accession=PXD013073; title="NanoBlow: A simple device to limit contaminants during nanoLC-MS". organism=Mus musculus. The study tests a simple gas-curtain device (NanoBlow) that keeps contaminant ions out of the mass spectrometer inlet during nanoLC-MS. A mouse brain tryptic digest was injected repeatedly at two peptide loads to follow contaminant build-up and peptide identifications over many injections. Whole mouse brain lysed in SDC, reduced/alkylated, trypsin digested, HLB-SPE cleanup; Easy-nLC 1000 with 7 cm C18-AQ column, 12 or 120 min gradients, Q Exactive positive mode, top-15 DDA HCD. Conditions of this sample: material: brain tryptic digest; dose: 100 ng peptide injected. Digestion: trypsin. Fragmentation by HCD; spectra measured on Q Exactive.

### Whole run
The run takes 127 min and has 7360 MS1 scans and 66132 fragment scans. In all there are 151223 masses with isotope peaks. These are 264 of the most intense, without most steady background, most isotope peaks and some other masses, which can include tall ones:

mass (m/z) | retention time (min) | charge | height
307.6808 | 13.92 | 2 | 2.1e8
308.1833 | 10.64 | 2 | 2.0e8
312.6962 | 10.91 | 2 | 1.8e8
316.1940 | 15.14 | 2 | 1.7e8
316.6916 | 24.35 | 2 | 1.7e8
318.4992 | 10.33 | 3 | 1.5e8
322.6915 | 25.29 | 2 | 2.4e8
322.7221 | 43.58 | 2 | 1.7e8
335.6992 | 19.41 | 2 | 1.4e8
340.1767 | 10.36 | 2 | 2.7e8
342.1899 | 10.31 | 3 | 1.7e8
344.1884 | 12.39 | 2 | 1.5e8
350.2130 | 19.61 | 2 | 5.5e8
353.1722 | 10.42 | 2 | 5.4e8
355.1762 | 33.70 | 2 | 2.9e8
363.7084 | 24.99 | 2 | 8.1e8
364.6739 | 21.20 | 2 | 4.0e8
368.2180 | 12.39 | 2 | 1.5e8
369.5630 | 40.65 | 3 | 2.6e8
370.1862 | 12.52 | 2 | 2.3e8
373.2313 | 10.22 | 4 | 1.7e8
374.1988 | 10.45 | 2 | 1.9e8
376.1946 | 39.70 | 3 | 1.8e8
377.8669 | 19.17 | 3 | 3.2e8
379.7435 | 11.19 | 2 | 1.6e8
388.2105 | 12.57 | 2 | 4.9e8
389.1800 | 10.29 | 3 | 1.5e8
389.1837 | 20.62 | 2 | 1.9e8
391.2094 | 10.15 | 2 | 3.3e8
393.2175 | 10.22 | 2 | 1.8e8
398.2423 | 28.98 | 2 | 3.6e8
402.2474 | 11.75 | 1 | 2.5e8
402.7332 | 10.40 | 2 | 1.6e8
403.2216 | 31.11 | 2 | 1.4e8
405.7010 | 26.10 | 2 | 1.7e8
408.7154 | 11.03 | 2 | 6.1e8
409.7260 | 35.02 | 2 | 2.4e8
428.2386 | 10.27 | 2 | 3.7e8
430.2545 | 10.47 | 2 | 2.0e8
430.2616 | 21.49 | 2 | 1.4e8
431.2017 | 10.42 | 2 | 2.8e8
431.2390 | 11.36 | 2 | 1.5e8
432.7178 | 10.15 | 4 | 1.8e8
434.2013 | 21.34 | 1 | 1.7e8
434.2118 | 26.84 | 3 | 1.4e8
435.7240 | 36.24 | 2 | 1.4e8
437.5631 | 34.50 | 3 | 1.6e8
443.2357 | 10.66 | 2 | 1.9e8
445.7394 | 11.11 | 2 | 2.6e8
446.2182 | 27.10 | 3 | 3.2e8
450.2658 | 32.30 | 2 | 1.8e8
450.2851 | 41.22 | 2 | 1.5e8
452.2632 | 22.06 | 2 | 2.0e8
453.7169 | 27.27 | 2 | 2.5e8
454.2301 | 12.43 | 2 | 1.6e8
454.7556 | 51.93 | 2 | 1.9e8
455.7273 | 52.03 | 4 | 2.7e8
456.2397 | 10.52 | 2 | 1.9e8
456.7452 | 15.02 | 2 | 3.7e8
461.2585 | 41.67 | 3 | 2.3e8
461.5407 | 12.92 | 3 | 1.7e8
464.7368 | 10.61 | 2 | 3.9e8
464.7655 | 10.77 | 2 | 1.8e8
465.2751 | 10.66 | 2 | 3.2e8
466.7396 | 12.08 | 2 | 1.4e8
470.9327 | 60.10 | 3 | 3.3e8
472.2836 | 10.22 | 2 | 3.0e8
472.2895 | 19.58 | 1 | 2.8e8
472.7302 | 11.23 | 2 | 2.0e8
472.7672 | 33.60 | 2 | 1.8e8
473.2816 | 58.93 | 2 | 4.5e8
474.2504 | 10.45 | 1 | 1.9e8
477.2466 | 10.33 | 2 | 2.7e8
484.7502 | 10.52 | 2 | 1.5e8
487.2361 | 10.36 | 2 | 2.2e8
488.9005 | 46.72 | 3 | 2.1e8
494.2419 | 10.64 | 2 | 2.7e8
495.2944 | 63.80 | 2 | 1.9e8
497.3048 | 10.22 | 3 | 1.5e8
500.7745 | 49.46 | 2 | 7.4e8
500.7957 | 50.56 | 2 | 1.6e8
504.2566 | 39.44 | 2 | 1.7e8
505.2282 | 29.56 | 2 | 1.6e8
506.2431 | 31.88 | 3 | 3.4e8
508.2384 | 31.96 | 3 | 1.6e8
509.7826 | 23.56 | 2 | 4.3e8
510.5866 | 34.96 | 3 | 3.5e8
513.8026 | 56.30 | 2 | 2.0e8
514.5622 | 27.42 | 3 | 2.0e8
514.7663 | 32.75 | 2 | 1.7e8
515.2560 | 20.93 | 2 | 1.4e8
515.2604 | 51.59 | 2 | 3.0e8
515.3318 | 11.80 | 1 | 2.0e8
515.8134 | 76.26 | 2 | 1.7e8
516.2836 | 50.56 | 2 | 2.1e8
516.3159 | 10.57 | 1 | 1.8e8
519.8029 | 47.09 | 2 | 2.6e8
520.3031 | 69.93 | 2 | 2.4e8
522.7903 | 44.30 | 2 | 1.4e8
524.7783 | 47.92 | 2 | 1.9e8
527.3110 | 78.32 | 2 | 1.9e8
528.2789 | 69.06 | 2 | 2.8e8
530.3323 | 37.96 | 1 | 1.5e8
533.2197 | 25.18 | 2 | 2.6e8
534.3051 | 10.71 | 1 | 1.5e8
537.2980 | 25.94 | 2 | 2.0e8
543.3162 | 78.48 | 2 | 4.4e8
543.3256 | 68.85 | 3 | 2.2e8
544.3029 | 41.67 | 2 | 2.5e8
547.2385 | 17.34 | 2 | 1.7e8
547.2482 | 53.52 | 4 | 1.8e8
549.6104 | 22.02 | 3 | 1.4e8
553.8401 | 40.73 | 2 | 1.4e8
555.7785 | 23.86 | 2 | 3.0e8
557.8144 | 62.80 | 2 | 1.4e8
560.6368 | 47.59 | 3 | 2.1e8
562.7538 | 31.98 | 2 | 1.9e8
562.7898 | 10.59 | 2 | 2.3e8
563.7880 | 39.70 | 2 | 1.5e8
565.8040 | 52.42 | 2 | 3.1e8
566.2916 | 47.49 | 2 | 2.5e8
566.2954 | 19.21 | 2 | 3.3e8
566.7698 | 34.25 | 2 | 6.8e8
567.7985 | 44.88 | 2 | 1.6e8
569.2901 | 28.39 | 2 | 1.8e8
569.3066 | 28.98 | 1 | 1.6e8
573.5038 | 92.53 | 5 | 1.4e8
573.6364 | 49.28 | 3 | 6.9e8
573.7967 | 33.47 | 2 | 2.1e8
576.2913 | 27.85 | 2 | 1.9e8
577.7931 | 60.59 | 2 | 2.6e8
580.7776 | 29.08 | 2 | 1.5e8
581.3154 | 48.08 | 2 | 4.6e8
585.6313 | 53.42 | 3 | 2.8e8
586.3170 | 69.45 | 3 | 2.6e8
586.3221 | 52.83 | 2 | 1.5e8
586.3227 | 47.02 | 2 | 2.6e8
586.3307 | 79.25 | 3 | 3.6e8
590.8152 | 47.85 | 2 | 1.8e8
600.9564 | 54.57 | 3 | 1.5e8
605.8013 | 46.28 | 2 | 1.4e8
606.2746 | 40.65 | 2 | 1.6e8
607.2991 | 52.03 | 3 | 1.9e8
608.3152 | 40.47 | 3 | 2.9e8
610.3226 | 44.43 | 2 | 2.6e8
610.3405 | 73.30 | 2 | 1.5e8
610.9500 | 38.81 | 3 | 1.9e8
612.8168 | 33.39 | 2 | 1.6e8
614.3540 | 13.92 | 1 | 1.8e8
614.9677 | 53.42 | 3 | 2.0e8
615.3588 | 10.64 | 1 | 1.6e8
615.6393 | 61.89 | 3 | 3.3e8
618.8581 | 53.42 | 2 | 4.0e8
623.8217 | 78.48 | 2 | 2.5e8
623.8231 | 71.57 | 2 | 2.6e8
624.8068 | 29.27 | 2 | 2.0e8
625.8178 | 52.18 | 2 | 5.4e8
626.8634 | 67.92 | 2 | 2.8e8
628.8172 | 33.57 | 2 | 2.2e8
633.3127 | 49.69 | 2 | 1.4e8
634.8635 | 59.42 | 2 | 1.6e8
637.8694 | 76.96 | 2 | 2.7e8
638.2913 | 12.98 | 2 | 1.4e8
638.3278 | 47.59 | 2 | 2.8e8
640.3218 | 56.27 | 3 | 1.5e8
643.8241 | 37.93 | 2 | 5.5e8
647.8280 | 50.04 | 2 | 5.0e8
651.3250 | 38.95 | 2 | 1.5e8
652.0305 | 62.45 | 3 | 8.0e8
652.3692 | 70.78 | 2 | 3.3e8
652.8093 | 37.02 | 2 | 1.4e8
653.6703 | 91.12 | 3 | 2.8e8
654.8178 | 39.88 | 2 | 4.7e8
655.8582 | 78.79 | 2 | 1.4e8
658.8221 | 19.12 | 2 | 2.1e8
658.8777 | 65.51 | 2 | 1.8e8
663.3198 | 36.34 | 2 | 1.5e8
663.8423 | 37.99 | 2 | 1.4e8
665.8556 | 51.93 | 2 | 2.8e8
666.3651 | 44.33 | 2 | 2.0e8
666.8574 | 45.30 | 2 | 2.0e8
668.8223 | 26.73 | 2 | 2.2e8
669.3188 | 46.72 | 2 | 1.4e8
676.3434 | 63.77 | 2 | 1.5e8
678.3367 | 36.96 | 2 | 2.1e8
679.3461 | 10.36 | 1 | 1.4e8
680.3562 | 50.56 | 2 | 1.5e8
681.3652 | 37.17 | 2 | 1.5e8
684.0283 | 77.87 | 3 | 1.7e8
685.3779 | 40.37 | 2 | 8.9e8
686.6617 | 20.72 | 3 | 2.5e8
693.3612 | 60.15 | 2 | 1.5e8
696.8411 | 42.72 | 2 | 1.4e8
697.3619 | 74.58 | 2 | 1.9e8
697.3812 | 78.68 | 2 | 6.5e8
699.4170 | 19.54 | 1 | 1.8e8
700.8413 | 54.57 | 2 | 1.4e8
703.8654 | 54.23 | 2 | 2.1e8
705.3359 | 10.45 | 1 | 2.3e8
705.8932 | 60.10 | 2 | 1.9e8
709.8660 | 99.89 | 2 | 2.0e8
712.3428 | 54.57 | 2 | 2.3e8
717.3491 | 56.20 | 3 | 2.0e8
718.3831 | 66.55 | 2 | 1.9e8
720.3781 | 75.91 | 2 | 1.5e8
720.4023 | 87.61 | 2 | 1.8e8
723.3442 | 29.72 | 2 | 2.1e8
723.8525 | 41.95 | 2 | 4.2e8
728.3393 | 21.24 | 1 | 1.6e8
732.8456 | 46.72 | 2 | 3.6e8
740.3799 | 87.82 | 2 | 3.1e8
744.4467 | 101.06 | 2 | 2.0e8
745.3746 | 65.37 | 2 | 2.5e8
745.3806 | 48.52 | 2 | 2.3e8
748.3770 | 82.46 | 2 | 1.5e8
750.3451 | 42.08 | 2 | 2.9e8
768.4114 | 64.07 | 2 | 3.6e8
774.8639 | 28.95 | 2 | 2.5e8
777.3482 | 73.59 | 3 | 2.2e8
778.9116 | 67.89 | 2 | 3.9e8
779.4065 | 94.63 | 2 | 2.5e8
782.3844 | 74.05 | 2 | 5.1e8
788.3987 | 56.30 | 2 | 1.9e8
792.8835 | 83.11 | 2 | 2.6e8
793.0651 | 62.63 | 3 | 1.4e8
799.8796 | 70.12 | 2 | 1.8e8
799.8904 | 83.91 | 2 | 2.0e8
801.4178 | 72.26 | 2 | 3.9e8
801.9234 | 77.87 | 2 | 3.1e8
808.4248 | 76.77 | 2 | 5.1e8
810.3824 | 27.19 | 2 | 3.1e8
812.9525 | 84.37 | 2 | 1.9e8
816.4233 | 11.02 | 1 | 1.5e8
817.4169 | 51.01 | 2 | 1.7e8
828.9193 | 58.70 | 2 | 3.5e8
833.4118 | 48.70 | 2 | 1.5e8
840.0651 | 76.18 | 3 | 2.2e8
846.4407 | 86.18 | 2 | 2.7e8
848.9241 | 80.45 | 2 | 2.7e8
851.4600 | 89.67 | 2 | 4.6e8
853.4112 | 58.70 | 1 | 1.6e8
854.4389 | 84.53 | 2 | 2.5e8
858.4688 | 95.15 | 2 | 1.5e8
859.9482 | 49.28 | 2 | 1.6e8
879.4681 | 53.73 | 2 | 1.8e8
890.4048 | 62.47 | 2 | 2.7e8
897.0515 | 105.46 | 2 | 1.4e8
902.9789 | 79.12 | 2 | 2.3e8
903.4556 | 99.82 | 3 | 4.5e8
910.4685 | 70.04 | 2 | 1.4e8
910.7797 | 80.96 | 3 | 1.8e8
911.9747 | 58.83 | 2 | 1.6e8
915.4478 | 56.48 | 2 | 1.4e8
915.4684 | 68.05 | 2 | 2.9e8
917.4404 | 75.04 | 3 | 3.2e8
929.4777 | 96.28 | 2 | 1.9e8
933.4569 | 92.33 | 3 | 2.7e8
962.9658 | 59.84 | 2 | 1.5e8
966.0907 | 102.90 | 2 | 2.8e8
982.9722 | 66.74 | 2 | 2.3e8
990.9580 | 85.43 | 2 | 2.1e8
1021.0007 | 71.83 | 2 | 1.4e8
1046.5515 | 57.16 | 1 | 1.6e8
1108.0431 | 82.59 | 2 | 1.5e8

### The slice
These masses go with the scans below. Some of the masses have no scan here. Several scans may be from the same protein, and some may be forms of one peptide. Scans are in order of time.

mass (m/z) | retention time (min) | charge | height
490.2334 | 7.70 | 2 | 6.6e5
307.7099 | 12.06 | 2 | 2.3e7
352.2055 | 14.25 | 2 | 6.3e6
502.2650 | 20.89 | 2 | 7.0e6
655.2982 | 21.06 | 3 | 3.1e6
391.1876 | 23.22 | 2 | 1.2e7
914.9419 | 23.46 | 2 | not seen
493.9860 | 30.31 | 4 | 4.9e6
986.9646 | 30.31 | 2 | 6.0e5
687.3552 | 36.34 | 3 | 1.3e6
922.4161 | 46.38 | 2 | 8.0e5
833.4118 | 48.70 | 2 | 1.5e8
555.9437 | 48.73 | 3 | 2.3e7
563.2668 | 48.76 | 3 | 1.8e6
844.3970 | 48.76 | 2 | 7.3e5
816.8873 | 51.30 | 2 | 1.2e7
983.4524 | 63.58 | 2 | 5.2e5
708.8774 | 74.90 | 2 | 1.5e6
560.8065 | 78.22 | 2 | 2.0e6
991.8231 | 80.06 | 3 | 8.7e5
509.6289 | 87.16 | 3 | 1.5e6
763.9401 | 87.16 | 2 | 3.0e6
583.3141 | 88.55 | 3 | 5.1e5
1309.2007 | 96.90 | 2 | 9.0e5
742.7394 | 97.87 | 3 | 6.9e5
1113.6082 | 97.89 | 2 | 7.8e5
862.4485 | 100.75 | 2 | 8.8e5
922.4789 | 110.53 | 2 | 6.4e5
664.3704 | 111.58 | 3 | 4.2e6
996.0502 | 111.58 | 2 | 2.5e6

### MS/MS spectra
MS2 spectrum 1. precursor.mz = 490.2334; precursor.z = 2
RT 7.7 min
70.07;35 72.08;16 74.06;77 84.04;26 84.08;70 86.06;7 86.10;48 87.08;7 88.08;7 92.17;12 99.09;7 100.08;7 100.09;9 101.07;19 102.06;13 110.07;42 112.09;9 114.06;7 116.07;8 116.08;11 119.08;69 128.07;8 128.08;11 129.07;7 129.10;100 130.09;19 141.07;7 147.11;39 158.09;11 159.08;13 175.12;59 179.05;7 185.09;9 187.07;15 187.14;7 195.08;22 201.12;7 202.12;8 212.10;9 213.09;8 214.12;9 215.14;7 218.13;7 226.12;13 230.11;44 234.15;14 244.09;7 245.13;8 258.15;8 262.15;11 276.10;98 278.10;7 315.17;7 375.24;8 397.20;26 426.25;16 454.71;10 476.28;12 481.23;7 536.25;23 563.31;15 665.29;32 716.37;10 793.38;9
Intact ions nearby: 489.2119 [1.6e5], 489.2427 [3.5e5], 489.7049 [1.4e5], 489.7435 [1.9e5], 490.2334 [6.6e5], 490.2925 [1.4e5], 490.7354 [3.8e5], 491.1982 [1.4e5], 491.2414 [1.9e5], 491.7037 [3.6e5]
Assigned peaks: 175.12 [y1] | 536.25 [y4] | 665.29 [y5] | 793.38 [y6] | 397.20 [y6^2] | 454.71 [y7^2] | 187.07 [b2] | 315.17 [b3] | 158.09 [y1-NH3] | 159.08 [a2] | 481.23 [parent-H2O^2] | 74.06 [T immonium] | 84.04 [E-H2O immonium] | 84.08 [K-NH3 immonium] | 102.06 [E immonium] | 112.09 [R-NH3 immonium]
Possible peptides:
#1 ADKEEMTR: 0.98
From: V-type proton ATPase subunit C 1 (Atp6v1c1, Q9Z1G3)

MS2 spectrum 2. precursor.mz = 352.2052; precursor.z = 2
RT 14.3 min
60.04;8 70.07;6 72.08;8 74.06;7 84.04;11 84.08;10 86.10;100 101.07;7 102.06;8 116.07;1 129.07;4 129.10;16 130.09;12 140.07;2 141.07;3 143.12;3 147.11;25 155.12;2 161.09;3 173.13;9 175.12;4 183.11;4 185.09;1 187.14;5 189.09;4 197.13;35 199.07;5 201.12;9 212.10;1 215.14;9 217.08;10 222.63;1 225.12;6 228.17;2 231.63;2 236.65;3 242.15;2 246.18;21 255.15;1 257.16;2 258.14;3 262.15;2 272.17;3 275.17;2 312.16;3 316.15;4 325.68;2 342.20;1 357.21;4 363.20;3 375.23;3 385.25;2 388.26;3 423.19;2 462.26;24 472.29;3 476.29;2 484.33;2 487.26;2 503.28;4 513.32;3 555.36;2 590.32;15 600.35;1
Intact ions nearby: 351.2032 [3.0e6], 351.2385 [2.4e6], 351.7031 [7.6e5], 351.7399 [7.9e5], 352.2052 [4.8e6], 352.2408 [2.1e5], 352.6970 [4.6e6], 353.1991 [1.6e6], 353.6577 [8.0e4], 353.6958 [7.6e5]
Assigned peaks: 147.11 [y1] | 275.17 [y3] | 388.26 [y4] | 503.28 [y5] | 201.12 [b2] | 316.15 [b3] | 129.10 [y1-H2O] | 130.09 [y1-NH3] | 257.16 [y3-H2O] | 258.14 [y3-NH3] | 183.11 [b2-H2O] | 60.04 [a1] | 173.13 [a2] | 242.15 [internal IGA] | 84.08 [K-NH3 immonium] | 86.10 [L/I immonium]
Possible peptides:
#1 SLDIGAK: 0.65
#2 LSADVAK: 0.15
#3 LSDAVAK: 0.05
The fragments do not clearly separate these candidates.
From: Extracellular sulfatase Sulf-1 (Sulf1, Q8K007), if the peptide is right

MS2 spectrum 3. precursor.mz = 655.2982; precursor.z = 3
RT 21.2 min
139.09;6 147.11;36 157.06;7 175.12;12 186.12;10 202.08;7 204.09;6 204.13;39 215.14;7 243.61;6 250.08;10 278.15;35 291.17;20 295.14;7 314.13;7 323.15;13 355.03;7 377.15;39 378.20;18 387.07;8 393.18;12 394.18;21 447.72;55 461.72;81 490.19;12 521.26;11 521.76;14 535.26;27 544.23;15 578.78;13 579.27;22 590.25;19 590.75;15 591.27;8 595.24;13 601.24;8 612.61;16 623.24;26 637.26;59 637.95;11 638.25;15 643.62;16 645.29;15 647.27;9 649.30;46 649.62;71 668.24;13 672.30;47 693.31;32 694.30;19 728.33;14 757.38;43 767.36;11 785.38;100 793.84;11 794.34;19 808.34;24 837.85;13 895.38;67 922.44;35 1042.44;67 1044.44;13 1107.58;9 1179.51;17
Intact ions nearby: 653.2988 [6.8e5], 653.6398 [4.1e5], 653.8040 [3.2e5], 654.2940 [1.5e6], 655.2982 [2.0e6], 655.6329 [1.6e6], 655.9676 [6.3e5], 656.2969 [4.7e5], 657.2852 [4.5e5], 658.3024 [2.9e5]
Assigned peaks: 147.11 [y1] | 204.13 [y2] | 291.17 [y3] | 378.20 [y4] | 579.27 [y6] | 694.30 [y7] | 808.34 [y8] | 895.38 [y9] | 1042.44 [y10] | 1179.51 [y11] | 590.25 [y11^2] | 544.23 [b4] | 672.30 [b5] | 785.38 [b6] | 922.44 [b7] | 461.72 [b7^2] | 535.26 [b8^2] | 578.78 [b9^2] | 693.31 [b11^2] | 793.84 [b13^2] | 186.12 [y2-H2O] | 767.36 [b6-H2O] | 757.38 [a6] | 649.30 [parent-H2O^3] | 649.62 [parent-NH3^3] | 202.08 [internal SN] | 794.34 [b13^2 iso1]
Possible peptides:
#1 EREEQIHFSNDSNSSGK: 0.99
From: Microtubule-associated protein (Map4, E9PZ43)

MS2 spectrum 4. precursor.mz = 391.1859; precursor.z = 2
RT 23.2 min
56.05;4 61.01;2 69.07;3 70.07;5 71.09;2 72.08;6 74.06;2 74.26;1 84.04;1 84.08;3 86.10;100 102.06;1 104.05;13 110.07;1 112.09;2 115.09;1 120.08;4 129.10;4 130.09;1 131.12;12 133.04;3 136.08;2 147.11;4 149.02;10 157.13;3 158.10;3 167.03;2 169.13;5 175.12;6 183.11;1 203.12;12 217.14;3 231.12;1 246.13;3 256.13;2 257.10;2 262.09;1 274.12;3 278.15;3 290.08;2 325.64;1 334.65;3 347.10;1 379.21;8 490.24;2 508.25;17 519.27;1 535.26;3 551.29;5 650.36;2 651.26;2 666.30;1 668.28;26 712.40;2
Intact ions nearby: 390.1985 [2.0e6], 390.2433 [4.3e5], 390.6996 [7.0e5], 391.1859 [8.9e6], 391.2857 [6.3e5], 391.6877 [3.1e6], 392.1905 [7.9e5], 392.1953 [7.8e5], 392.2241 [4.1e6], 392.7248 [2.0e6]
Assigned peaks: nothing assigned
Possible peptides: not identified

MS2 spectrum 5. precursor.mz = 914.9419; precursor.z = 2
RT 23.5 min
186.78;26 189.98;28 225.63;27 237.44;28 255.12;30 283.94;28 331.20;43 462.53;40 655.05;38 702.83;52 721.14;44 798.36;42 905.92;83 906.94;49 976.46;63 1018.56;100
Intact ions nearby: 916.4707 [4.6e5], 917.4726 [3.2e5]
Assigned peaks: nothing assigned
Possible peptides: not identified

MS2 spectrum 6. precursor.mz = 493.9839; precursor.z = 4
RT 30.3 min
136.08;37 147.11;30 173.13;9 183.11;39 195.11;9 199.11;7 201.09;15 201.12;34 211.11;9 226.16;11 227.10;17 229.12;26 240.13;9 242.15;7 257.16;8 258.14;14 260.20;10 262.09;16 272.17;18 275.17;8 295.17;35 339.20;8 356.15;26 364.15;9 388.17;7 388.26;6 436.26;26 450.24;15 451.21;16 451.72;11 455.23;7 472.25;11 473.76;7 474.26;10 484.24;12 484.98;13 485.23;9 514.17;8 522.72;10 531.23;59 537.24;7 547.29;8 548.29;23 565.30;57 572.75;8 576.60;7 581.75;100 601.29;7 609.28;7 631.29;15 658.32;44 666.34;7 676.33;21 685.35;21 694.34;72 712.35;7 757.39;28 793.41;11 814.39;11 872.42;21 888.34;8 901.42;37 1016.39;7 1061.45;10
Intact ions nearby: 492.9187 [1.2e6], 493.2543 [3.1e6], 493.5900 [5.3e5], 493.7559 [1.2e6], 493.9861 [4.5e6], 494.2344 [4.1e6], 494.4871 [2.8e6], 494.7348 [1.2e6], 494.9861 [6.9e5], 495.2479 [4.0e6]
Assigned peaks: 147.11 [y1] | 275.17 [y2] | 388.26 [y3] | 548.29 [y4] | 685.35 [y5] | 814.39 [y6] | 901.42 [y7] | 451.21 [y7^2] | 1061.45 [y8] | 531.23 [y8^2] | 581.75 [y9^2] | 388.17 [y9^3] | 631.29 [y10^2] | 229.12 [b2] | 712.35 [b6] | 257.16 [y2-H2O] | 258.14 [y2-NH3] | 522.72 [y8-NH3^2] | 572.75 [y9-H2O^2] | 211.11 [b2-H2O] | 339.20 [b3-H2O] | 436.26 [b4-H2O] | 565.30 [b5-H2O] | 694.34 [b6-H2O] | 793.41 [b7-H2O] | 201.12 [a2] | 199.11 [internal PE-CO] | 226.16 [internal KP] | 227.10 [internal PE] | 242.15 [internal LQ] | 262.09 [internal TC(+57.02)] | 356.15 [internal PEE] | 484.24 [internal KPEE] | 514.17 [internal C(+57.02)SEH]
Possible peptides:
#1 EVKPEEVTC(+57.02)SEHC(+57.02)LQK: 0.99
From: Mitochondrial import inner membrane translocase subunit Tim9 (Timm9, Q9WV98)

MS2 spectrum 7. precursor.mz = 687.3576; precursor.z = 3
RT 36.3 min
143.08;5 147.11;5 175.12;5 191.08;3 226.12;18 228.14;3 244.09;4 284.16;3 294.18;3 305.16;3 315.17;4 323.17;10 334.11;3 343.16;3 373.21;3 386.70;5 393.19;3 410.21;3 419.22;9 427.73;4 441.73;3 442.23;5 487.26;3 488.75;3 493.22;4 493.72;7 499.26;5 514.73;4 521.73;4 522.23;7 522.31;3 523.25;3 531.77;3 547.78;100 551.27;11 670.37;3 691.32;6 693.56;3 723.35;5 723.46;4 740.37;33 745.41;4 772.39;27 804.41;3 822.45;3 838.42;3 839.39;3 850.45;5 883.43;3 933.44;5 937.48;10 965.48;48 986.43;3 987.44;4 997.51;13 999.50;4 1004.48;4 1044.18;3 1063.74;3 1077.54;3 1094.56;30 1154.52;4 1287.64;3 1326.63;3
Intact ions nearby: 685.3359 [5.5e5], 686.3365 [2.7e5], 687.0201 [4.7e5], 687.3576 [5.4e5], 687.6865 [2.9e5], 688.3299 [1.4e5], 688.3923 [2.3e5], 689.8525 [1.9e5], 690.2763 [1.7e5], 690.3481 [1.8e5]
Assigned peaks: nothing assigned
Possible peptides: unknown

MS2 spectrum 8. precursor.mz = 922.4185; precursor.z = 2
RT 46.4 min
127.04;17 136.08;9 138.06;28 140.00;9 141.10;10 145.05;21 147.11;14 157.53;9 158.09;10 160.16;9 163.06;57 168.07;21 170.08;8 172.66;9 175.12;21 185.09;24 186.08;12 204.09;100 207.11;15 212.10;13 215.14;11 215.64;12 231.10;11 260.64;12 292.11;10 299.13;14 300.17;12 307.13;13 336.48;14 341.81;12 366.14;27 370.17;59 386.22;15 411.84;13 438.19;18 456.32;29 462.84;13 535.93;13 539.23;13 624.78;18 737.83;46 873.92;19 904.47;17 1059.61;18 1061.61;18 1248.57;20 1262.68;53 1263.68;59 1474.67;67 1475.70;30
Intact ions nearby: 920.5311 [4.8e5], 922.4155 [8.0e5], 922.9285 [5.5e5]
Assigned peaks: 147.11 [y1] | 438.19 [y3] | 539.23 [y4] | 1248.57 [y13] | 624.78 [y13^2] | 1474.67 [y15] | 737.83 [y15^2] | 185.09 [b2] | 299.13 [b3] | 370.17 [b4] | 212.10 [internal GPG]
Possible peptides:
#1 SPNAPEGPGPAGMAATC(+57.02)MK: 0.90
From: Isoform 2 of 1-phosphatidylinositol 4,5-bisphosphate phosphodiesterase eta-2 (Plch2, A2AP18-2) (or a close relative)

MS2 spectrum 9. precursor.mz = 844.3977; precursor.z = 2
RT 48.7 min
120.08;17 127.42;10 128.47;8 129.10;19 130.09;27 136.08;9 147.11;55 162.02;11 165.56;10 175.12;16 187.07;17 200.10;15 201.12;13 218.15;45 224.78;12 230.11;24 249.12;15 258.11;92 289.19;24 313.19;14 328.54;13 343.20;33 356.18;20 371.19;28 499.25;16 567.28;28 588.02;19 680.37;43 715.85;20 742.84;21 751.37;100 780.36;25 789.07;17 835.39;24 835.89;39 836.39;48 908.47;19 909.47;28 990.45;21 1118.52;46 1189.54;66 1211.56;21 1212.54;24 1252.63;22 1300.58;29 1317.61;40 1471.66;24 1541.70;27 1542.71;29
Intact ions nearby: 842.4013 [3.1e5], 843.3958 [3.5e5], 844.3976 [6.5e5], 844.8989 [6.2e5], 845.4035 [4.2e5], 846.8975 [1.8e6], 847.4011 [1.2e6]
Assigned peaks: 147.11 [y1] | 218.15 [y2] | 289.19 [y3] | 990.45 [y9] | 1118.52 [y11] | 1189.54 [y12] | 1317.61 [y13] | 715.85 [y14^2] | 751.37 [y15^2] | 187.07 [b2] | 258.11 [b3] | 371.19 [b4] | 499.25 [b5] | 1541.70 [b16] | 129.10 [y1-H2O] | 130.09 [y1-NH3] | 201.12 [y2-NH3] | 1300.58 [y13-NH3] | 230.11 [a3] | 343.20 [a4] | 835.39 [parent-H2O^2] | 835.89 [parent-NH3^2] | 200.10 [internal QA] | 313.19 [internal ALQ] | 120.08 [F immonium] | 836.39 [parent-NH3^2 iso1] | 1542.71 [b16 iso1]
Possible peptides:
#1 ADALQAGASQFETSAAK with a sodium ion in place of a proton (+21.982 Da) (unlocalised): 0.90
From: Vesicle-associated membrane protein 2 (Vamp2, P63044) (or a close relative)

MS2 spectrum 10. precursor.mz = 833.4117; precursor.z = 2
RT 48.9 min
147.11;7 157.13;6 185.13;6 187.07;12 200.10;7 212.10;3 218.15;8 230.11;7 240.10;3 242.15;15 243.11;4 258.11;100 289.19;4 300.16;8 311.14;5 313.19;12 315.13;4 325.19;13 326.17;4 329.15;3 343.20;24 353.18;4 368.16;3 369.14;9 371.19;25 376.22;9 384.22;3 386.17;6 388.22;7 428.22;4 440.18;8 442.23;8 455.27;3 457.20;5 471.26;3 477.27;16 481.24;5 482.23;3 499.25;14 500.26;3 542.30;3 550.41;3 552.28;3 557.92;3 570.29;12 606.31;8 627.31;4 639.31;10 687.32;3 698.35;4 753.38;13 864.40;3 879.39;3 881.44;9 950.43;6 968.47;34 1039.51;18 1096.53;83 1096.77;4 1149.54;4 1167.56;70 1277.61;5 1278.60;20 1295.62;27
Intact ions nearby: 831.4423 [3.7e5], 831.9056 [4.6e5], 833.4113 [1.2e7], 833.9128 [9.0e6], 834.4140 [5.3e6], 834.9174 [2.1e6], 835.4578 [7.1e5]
Relative to scan 9, the neutral mass is about 21.97 Da lighter. Shared peaks include scan 9's b2, b3, b4, b5, y1, y2 and y3. Moved by the same mass: scan 9's y9 to 968.47, y11 to 1096.53, y12 to 1167.56, y13 to 1295.62.
Assigned peaks: 147.11 [y1] | 218.15 [y2] | 289.19 [y3] | 376.22 [y4] | 477.27 [y5] | 606.31 [y6] | 753.38 [y7] | 881.44 [y8] | 968.47 [y9] | 1039.51 [y10] | 1096.53 [y11] | 1167.56 [y12] | 1295.62 [y13] | 187.07 [b2] | 258.11 [b3] | 371.19 [b4] | 499.25 [b5] | 570.29 [b6] | 627.31 [b7] | 698.35 [b8] | 1277.61 [y13-H2O] | 1278.60 [y13-NH3] | 639.31 [y13-H2O^2] | 240.10 [b3-H2O] | 353.18 [b4-H2O] | 481.24 [b5-H2O] | 482.23 [b5-NH3] | 552.28 [b6-H2O] | 230.11 [a3] | 343.20 [a4] | 157.13 [internal AL-CO] | 185.13 [internal AL] | 200.10 [internal QA] | 242.15 [internal LQ] | 300.16 [internal DAL] | 313.19 [internal ALQ] | 384.22 [internal ALQA] | 428.22 [internal DALQ]
Possible peptides:
#1 ADALQAGASQFETSAAK: 0.99
From: Vesicle-associated membrane protein 2 (Vamp2, P63044) (or a close relative)

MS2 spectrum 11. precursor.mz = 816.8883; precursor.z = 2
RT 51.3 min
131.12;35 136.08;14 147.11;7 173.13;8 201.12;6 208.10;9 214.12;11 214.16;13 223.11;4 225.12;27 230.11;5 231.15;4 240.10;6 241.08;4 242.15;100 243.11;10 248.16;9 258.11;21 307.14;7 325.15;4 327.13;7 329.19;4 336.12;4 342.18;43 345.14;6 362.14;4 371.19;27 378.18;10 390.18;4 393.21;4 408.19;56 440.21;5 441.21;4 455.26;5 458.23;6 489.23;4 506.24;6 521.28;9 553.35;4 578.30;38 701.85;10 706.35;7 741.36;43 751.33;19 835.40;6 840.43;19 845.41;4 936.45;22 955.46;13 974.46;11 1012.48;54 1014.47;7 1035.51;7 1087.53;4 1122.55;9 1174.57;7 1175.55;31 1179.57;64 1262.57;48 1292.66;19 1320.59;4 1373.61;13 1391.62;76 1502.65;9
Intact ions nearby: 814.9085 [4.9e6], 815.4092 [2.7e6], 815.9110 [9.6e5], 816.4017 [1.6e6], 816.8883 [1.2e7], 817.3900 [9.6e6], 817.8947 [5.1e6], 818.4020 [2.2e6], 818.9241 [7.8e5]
Assigned peaks: 147.11 [y1] | 248.16 [y2] | 408.19 [y3] | 521.28 [y4] | 578.30 [y5] | 741.36 [y6] | 840.43 [y7] | 955.46 [y8] | 1012.48 [y9] | 1175.55 [y10] | 1262.57 [y11] | 1391.62 [y12] | 242.15 [b2] | 371.19 [b3] | 458.23 [b4] | 390.18 [y3-H2O] | 1373.61 [y12-H2O] | 1502.65 [y13-NH3] | 751.33 [y13-H2O^2] | 225.12 [b2-NH3] | 440.21 [b4-H2O] | 214.16 [a2] | 230.11 [internal QE-CO] | 240.10 [internal QE-H2O] | 258.11 [internal QE] | 327.13 [internal QES-H2O] | 336.12 [internal YGD] | 345.14 [internal QES] | 136.08 [Y immonium]
Possible peptides:
#1 IQESYGDVYGIC(+57.02)TK: 0.99
From: Plasma membrane calcium-transporting ATPase 1 (Atp2b1, G5E829)
Probably co-isolated: VNQIGSVTESLQAC(+57.02)K [z=2] - 214.12 [b2] | 307.14 [y2] | 342.18 [b3] | 378.18 [y3] | 455.26 [b4] | 506.24 [y4] | 706.35 [y6] | 835.40 [y7] | 936.45 [y8] | 1122.55 [y10] | 1179.57 [y11] | 1292.66 [y12]

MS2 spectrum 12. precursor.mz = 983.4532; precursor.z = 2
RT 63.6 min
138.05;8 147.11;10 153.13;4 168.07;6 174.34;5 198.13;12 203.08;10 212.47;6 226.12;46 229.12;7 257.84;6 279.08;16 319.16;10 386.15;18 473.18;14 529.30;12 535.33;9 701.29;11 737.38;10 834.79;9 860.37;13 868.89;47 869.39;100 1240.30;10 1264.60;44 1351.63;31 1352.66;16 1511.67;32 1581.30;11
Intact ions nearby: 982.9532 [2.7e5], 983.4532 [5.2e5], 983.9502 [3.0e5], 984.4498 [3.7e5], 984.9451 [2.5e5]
Assigned peaks: 147.11 [y1] | 535.33 [y4] | 737.38 [y6] | 1264.60 [y11] | 1351.63 [y12] | 1511.67 [y13] | 868.89 [y15^2] | 229.12 [b2] | 701.29 [b6] | 860.37 [y15-NH3^2] | 198.13 [internal PQ-CO] | 226.12 [internal PQ] | 386.15 [internal PQC(+57.02)] | 473.18 [internal PQC(+57.02)S] | 869.39 [y15^2 iso1]
Possible peptides:
#1 LDPQC(+57.02)SPSDDLSDQFIK with an M+1 precursor: 0.90
From: Protein phosphatase 1 regulatory subunit 17 (Ppp1r17, Q9Z2E4)

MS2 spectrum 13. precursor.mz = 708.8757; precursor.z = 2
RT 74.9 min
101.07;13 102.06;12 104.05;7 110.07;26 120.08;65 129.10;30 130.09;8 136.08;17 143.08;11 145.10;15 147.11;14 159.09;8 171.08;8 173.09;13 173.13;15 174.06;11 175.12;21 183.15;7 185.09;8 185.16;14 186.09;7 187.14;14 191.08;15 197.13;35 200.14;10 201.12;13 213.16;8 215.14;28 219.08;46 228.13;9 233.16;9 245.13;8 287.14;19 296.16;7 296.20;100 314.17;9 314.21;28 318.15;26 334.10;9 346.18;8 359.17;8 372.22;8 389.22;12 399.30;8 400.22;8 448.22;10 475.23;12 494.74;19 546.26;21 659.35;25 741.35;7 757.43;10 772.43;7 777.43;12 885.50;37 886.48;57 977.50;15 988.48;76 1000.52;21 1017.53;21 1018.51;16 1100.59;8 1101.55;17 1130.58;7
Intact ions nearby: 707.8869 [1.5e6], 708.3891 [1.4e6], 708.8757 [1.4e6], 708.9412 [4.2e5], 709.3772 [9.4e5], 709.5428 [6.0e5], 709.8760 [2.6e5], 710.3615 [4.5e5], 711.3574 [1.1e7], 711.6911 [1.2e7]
Assigned peaks: 175.12 [y1] | 346.18 [y3] | 475.23 [y4] | 546.26 [y5] | 659.35 [y6] | 772.43 [y7] | 886.48 [y8] | 1017.53 [y9] | 173.09 [b2] | 287.14 [b3] | 400.22 [b4] | 741.35 [b7-NH3] | 145.10 [a2] | 372.22 [a4] | 314.17 [internal LAE] | 359.17 [internal NLM] | 102.06 [E immonium] | 104.05 [M immonium]
Possible peptides:
#1 TANLMNLLAENGR: 0.99
From: ATP synthase peripheral stalk subunit OSCP, mitochondrial (Atp5po, Q9DB20)

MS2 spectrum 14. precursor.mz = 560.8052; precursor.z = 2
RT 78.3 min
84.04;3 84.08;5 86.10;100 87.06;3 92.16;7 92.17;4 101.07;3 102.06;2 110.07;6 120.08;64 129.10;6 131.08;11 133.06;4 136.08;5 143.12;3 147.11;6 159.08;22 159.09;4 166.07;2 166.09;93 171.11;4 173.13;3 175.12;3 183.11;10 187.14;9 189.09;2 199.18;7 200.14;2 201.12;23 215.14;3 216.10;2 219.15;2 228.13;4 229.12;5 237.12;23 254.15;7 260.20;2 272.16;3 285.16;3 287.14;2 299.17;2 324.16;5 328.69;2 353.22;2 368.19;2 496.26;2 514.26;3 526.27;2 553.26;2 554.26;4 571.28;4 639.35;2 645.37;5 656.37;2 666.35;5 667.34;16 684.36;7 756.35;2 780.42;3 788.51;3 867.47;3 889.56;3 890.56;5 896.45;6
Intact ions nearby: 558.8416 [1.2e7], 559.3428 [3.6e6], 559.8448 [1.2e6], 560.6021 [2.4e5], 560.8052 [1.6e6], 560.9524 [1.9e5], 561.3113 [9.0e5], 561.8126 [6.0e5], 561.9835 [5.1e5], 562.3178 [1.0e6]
Assigned peaks: 166.09 [y1] | 237.12 [y2] | 324.16 [y3] | 171.11 [b2] | 285.16 [b3] | 514.26 [b5] | 571.28 [b6] | 684.36 [b7] | 368.19 [b4-H2O] | 496.26 [b5-H2O] | 554.26 [b6-NH3] | 666.35 [b7-H2O] | 667.34 [b7-NH3] | 780.42 [b8-NH3] | 867.47 [b9-NH3] | 143.12 [a2] | 656.37 [a7] | 131.08 [internal SA-CO] | 159.08 [internal SA] | 173.13 [internal IS-CO] | 183.11 [internal IS-H2O] | 201.12 [internal IS] | 216.10 [internal NT] | 254.15 [internal ISA-H2O] | 272.16 [internal ISA] | 287.14 [internal TQG] | 299.17 [internal QGI] | 84.04 [Q-NH3 immonium] | 86.10 [L/I immonium] | 87.06 [N immonium] | 101.07 [Q immonium] | 120.08 [F immonium]
Possible peptides:
#1 LGNTQGIISAF: 0.99
From: ATP synthase peripheral stalk subunit OSCP, mitochondrial (Atp5po, Q9DB20)

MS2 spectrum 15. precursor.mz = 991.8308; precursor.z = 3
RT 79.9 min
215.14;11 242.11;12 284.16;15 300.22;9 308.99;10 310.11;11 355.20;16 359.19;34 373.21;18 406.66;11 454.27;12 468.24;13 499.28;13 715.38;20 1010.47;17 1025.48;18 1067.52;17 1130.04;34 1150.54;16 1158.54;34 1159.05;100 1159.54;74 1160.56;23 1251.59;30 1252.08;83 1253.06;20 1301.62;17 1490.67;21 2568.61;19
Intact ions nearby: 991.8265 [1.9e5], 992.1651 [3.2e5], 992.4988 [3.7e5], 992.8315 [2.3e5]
Assigned peaks: 468.24 [y4] | 1490.67 [y14] | 1130.04 [y21^2] | 1158.54 [y22^2] | 1251.59 [y23^2] | 215.14 [b2] | 373.21 [b4] | 715.38 [b7] | 284.16 [b3-H2O] | 355.20 [b4-H2O] | 454.27 [b5-H2O] | 359.19 [internal TSAV]
Possible peptides:
#1 ITSAVWGPLGEC(+57.02)VIAGHESGELNQYSAK: 0.90
From: Eukaryotic translation initiation factor 3 subunit I (Eif3i, Q9QZD9)

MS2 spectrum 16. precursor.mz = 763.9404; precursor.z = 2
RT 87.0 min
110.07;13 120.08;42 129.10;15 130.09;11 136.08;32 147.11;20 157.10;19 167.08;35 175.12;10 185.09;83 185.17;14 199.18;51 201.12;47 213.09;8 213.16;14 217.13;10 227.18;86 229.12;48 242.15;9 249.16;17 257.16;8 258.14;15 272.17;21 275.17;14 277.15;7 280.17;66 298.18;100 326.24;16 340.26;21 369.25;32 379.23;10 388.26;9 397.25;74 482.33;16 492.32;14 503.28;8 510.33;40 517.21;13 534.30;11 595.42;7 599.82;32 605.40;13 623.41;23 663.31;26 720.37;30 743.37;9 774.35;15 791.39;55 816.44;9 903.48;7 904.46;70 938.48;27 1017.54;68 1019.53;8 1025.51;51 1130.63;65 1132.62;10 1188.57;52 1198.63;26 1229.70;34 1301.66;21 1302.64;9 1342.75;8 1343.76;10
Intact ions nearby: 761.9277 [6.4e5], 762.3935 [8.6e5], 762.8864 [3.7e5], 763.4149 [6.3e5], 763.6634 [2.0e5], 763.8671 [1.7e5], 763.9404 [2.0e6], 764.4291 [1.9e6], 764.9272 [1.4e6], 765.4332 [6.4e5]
Assigned peaks: 175.12 [y1] | 1017.54 [y8] | 1130.63 [y9] | 1229.70 [y10] | 201.12 [b2] | 298.18 [b3] | 397.25 [b4] | 510.33 [b5] | 280.17 [b3-H2O] | 379.23 [b4-H2O] | 492.32 [b5-H2O] | 369.25 [a4] | 482.33 [a5]
Possible peptides:
#1 VTPVLAC(+57.02)QDRVLR: 0.85
From: BBSome complex member BBS7 (Bbs7, Q8K2G4)
Probably co-isolated: LLIYSFAGEYVPR [z=2] - 227.18 [b2] | 272.17 [y2] | 340.26 [b3] | 534.30 [y4] | 720.37 [y6] | 938.48 [y8] | 1025.51 [y9] | 1188.57 [y10] | 1301.66 [y11]

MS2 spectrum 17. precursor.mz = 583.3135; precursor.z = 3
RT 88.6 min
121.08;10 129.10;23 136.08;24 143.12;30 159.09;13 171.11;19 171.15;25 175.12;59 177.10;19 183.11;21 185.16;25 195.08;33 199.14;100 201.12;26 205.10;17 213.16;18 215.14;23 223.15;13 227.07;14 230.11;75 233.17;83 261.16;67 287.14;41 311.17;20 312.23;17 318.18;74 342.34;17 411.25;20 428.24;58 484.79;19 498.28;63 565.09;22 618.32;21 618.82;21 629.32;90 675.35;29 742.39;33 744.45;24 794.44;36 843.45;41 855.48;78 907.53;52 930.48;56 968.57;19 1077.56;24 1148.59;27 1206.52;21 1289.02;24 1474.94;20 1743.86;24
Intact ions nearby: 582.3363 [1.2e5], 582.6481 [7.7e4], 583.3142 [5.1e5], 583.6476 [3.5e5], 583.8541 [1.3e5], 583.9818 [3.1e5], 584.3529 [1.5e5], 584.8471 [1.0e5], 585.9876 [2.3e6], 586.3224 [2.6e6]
Assigned peaks: 175.12 [y1] | 411.25 [y3] | 498.28 [y4] | 629.32 [y5] | 742.39 [y6] | 843.45 [y7] | 930.48 [y8] | 1077.56 [y9] | 1148.59 [y10] | 618.32 [y11^2] | 230.11 [b2] | 287.14 [b3] | 618.82 [y11^2 iso1]
Possible peptides:
#1 TQGIISAFSTIMSVHR: 0.99
From: ATP synthase peripheral stalk subunit OSCP, mitochondrial (Atp5po, Q9DB20)

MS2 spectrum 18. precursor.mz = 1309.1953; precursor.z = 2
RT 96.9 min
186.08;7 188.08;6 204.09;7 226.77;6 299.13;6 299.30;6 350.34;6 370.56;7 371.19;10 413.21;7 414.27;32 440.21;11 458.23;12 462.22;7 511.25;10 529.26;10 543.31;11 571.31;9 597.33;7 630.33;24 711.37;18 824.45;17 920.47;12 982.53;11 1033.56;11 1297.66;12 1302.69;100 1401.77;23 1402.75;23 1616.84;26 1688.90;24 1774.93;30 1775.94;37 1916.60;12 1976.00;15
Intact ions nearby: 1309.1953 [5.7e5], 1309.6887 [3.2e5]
Assigned peaks: 414.27 [y4] | 543.31 [y5] | 920.47 [y8] | 1033.56 [y9] | 1302.69 [y12] | 1401.77 [y13] | 1616.84 [y15] | 1774.93 [y17] | 458.23 [b5] | 571.31 [b6] | 440.21 [b5-H2O] | 711.37 [b8-H2O] | 824.45 [b9-H2O] | 982.53 [b11-H2O] | 1297.66 [b14-NH3] | 371.19 [internal AGEL] | 1775.94 [y17 iso1]
Possible peptides:
#1 LSAGELASLSASQVPTALTFEEPVAK with an M+1 precursor: 0.90
From: Microtubule-associated protein (Map4, E9PZ43)

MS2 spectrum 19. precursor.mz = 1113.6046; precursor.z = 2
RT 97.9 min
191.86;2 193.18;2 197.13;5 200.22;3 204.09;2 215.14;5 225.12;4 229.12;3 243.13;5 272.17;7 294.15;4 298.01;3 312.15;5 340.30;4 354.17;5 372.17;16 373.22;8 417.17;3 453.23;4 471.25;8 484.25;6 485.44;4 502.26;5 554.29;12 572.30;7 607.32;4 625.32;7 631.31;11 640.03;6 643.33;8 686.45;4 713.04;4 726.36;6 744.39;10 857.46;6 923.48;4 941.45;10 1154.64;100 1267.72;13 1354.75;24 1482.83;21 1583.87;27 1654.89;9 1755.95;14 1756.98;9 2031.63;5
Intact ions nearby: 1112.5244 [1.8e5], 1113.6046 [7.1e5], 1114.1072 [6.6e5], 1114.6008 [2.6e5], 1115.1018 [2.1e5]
Assigned peaks: 272.17 [y2] | 373.22 [y3] | 502.26 [y4] | 631.31 [y5] | 857.46 [y7] | 1154.64 [y10] | 1267.72 [y11] | 1354.75 [y12] | 1583.87 [y14] | 1654.89 [y15] | 1755.95 [y16] | 243.13 [b2] | 372.17 [b3] | 471.25 [b4] | 572.30 [b5] | 643.33 [b6] | 744.39 [b7] | 1482.83 [b14] | 484.25 [y4-H2O] | 225.12 [b2-H2O] | 354.17 [b3-H2O] | 453.23 [b4-H2O] | 554.29 [b5-H2O] | 625.32 [b6-H2O] | 726.36 [b7-H2O] | 941.45 [b9-H2O] | 215.14 [a2] | 229.12 [internal EV]
Possible peptides:
#1 EIEVTATQSIPSLLLEETPR: 0.99
From: Microtubule-associated protein (Map4, E9PZ43)

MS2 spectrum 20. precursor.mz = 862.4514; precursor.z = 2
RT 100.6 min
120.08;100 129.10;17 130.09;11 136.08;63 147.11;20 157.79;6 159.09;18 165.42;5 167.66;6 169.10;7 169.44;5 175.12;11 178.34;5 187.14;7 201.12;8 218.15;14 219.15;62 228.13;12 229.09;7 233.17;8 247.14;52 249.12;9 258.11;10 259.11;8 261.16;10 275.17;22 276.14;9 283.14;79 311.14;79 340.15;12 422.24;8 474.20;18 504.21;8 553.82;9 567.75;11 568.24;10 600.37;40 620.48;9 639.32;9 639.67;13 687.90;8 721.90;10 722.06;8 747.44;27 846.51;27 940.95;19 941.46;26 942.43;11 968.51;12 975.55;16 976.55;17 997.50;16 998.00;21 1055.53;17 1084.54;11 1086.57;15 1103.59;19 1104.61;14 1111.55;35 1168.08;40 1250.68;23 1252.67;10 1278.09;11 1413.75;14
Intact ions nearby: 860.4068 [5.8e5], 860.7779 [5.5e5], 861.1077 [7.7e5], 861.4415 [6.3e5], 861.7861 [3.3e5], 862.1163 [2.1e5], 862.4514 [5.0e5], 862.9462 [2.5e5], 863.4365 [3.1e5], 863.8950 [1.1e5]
Assigned peaks: 147.11 [y1] | 218.15 [y2] | 600.37 [y6] | 747.44 [y7] | 846.51 [y8] | 975.55 [y9] | 1250.68 [y11] | 1413.75 [y12] | 311.14 [b2] | 474.20 [b3] | 129.10 [y1-H2O] | 130.09 [y1-NH3] | 201.12 [y2-NH3] | 283.14 [a2] | 219.15 [internal VF-CO] | 247.14 [internal VF] | 258.11 [internal QE] | 276.14 [internal FQ] | 568.24 [internal YFQE] | 120.08 [F immonium] | 136.08 [Y immonium] | 976.55 [y9 iso1]
Possible peptides:
#1 YFYFQEVFPTLAAK: 0.99
From: a variant or close relative of Programmed cell death 6-interacting protein (Pdcd6ip, Q9WU78)

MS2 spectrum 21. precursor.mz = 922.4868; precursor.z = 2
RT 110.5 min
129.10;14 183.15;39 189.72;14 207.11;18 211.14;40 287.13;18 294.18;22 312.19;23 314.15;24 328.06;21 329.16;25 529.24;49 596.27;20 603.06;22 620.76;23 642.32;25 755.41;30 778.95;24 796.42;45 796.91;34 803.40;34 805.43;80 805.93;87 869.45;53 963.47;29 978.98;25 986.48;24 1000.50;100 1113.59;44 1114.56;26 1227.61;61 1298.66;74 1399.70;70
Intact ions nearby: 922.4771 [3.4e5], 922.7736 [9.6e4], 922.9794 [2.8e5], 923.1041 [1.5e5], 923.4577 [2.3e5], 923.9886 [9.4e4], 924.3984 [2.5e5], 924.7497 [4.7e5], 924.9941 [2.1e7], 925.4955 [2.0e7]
Assigned peaks: 329.16 [y3] | 529.24 [y5] | 642.32 [y6] | 755.41 [y7] | 869.45 [y8] | 1000.50 [y9] | 1113.59 [y10] | 1227.61 [y11] | 1298.66 [y12] | 1399.70 [y13] | 805.43 [y15^2] | 796.42 [y15-H2O^2] | 796.91 [y15-NH3^2] | 314.15 [b3-H2O] | 207.11 [a2] | 183.15 [internal PL-CO] | 211.14 [internal PL] | 287.13 [internal TAN] | 294.18 [internal PLT-H2O] | 312.19 [internal PLT] | 805.93 [y15^2 iso1]
Possible peptides:
#1 FSPLTANLMNLLAEN(-17.03)GR: 0.70
From: ATP synthase peripheral stalk subunit OSCP, mitochondrial (Atp5po, Q9DB20), if the peptide is right

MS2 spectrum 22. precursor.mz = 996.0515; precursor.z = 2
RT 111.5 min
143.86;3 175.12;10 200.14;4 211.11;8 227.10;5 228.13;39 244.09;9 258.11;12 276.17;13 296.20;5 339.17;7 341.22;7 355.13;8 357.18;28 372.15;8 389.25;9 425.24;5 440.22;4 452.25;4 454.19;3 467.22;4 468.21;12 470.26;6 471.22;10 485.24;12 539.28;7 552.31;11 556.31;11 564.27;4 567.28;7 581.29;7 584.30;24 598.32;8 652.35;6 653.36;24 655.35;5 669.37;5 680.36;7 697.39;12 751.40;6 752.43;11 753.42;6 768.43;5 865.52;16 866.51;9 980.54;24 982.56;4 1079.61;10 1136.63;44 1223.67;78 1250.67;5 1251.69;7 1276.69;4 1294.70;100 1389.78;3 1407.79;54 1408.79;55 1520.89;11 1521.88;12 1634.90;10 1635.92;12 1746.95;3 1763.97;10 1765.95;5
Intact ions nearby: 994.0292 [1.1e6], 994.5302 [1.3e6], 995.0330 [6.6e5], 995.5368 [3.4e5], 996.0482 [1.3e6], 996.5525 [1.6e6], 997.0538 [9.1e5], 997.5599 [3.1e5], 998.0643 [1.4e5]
Assigned peaks: 175.12 [y1] | 276.17 [y2] | 389.25 [y3] | 552.31 [y4] | 653.36 [y5] | 752.43 [y6] | 865.52 [y7] | 980.54 [y8] | 1079.61 [y9] | 1136.63 [y10] | 1223.67 [y11] | 1294.70 [y12] | 1407.79 [y13] | 1520.89 [y14] | 1634.90 [y15] | 1763.97 [y16] | 228.13 [b2] | 357.18 [b3] | 471.22 [b4] | 584.30 [b5] | 697.39 [b6] | 768.43 [b7] | 1276.69 [y12-H2O] | 1389.78 [y13-H2O] | 1746.95 [y16-NH3] | 211.11 [b2-NH3] | 339.17 [b3-H2O] | 454.19 [b4-NH3] | 567.28 [b5-NH3] | 680.36 [b6-NH3] | 751.40 [b7-NH3] | 200.14 [a2] | 556.31 [a5] | 244.09 [internal EN] | 258.11 [internal QE] | 341.22 [internal NLL] | 372.15 [internal QEN] | 470.26 [internal ENLL] | 485.24 [internal QENL] | 1408.79 [y13 iso1] | 1521.88 [y14 iso1]
Possible peptides:
#1 VQENLLASGVDLVTYITR: 0.99
From: V-type proton ATPase subunit C 1 (Atp6v1c1, Q9Z1G3)

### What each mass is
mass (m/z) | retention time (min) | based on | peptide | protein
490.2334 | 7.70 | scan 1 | ADKEEMTR | Atp6v1c1
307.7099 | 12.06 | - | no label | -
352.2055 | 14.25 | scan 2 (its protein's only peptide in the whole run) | SLDIGAK (uncertain) | Sulf1, if the peptide is right (rests on one peptide)
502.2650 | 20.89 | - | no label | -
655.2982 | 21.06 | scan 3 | EREEQIHFSNDSNSSGK | Map4
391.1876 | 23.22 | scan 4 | no label | -
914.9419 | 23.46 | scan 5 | no label | -
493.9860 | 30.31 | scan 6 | EVKPEEVTC(+57.02)SEHC(+57.02)LQK | Timm9
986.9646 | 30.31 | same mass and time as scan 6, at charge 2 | EVKPEEVTC(+57.02)SEHC(+57.02)LQK | Timm9
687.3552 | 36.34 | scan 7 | no label | -
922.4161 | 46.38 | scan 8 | SPNAPEGPGPAGMAATC(+57.02)MK | Plch2 (or a close relative)
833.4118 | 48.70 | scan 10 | ADALQAGASQFETSAAK | Vamp2 (or a close relative)
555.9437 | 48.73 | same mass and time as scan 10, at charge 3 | ADALQAGASQFETSAAK | Vamp2 (or a close relative)
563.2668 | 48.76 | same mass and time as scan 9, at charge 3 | ADALQAGASQFETSAAK plus a sodium ion in place of a proton (+21.982 Da), site not determined | Vamp2 (or a close relative)
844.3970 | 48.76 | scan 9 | ADALQAGASQFETSAAK and a sodium ion in place of a proton (+21.982 Da), position not fixed by the fragments | Vamp2 (or a close relative)
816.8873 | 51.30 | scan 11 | IQESYGDVYGIC(+57.02)TK | Atp2b1
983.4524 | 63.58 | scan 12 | LDPQC(+57.02)SPSDDLSDQFIK with an M+1 precursor | Ppp1r17
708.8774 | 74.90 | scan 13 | TANLMNLLAENGR | Atp5po
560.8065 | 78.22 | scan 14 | LGNTQGIISAF | Atp5po
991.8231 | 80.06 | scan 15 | ITSAVWGPLGEC(+57.02)VIAGHESGELNQYSAK | Eif3i
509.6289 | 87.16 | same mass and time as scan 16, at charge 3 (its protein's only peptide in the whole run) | VTPVLAC(+57.02)QDRVLR | Bbs7 (rests on one peptide)
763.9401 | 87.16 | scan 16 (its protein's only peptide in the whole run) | VTPVLAC(+57.02)QDRVLR | Bbs7 (rests on one peptide)
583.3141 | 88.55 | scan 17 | TQGIISAFSTIMSVHR | Atp5po
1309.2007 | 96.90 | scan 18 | LSAGELASLSASQVPTALTFEEPVAK with an M+1 precursor | Map4
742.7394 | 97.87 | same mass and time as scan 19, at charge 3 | EIEVTATQSIPSLLLEETPR | Map4
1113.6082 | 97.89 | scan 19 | EIEVTATQSIPSLLLEETPR | Map4
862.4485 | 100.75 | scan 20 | YFYFQEVFPTLAAK | a variant or close relative of Pdcd6ip
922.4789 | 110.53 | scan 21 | FSPLTANLMNLLAEN(-17.03)GR (uncertain) | Atp5po, if the peptide is right
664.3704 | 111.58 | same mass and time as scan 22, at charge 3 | VQENLLASGVDLVTYITR | Atp6v1c1
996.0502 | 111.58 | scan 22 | VQENLLASGVDLVTYITR | Atp6v1c1

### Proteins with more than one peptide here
- Scans 1 and 22: 2 peptides of V-type proton ATPase subunit C 1 (Atp6v1c1, Q9Z1G3). These scans cover residues 87-104 and 260-267 of its 382 residues.
- Scans 3, 18 and 19: 3 peptides of Microtubule-associated protein (Map4, E9PZ43). These scans cover residues 365-407 and 464-483 of its 933 residues.
- Scans 13, 14 and 17: 3 peptides of ATP synthase peripheral stalk subunit OSCP, mitochondrial (Atp5po, Q9DB20). These scans cover residues 105-136 of its 213 residues. Scan 21 may belong here too.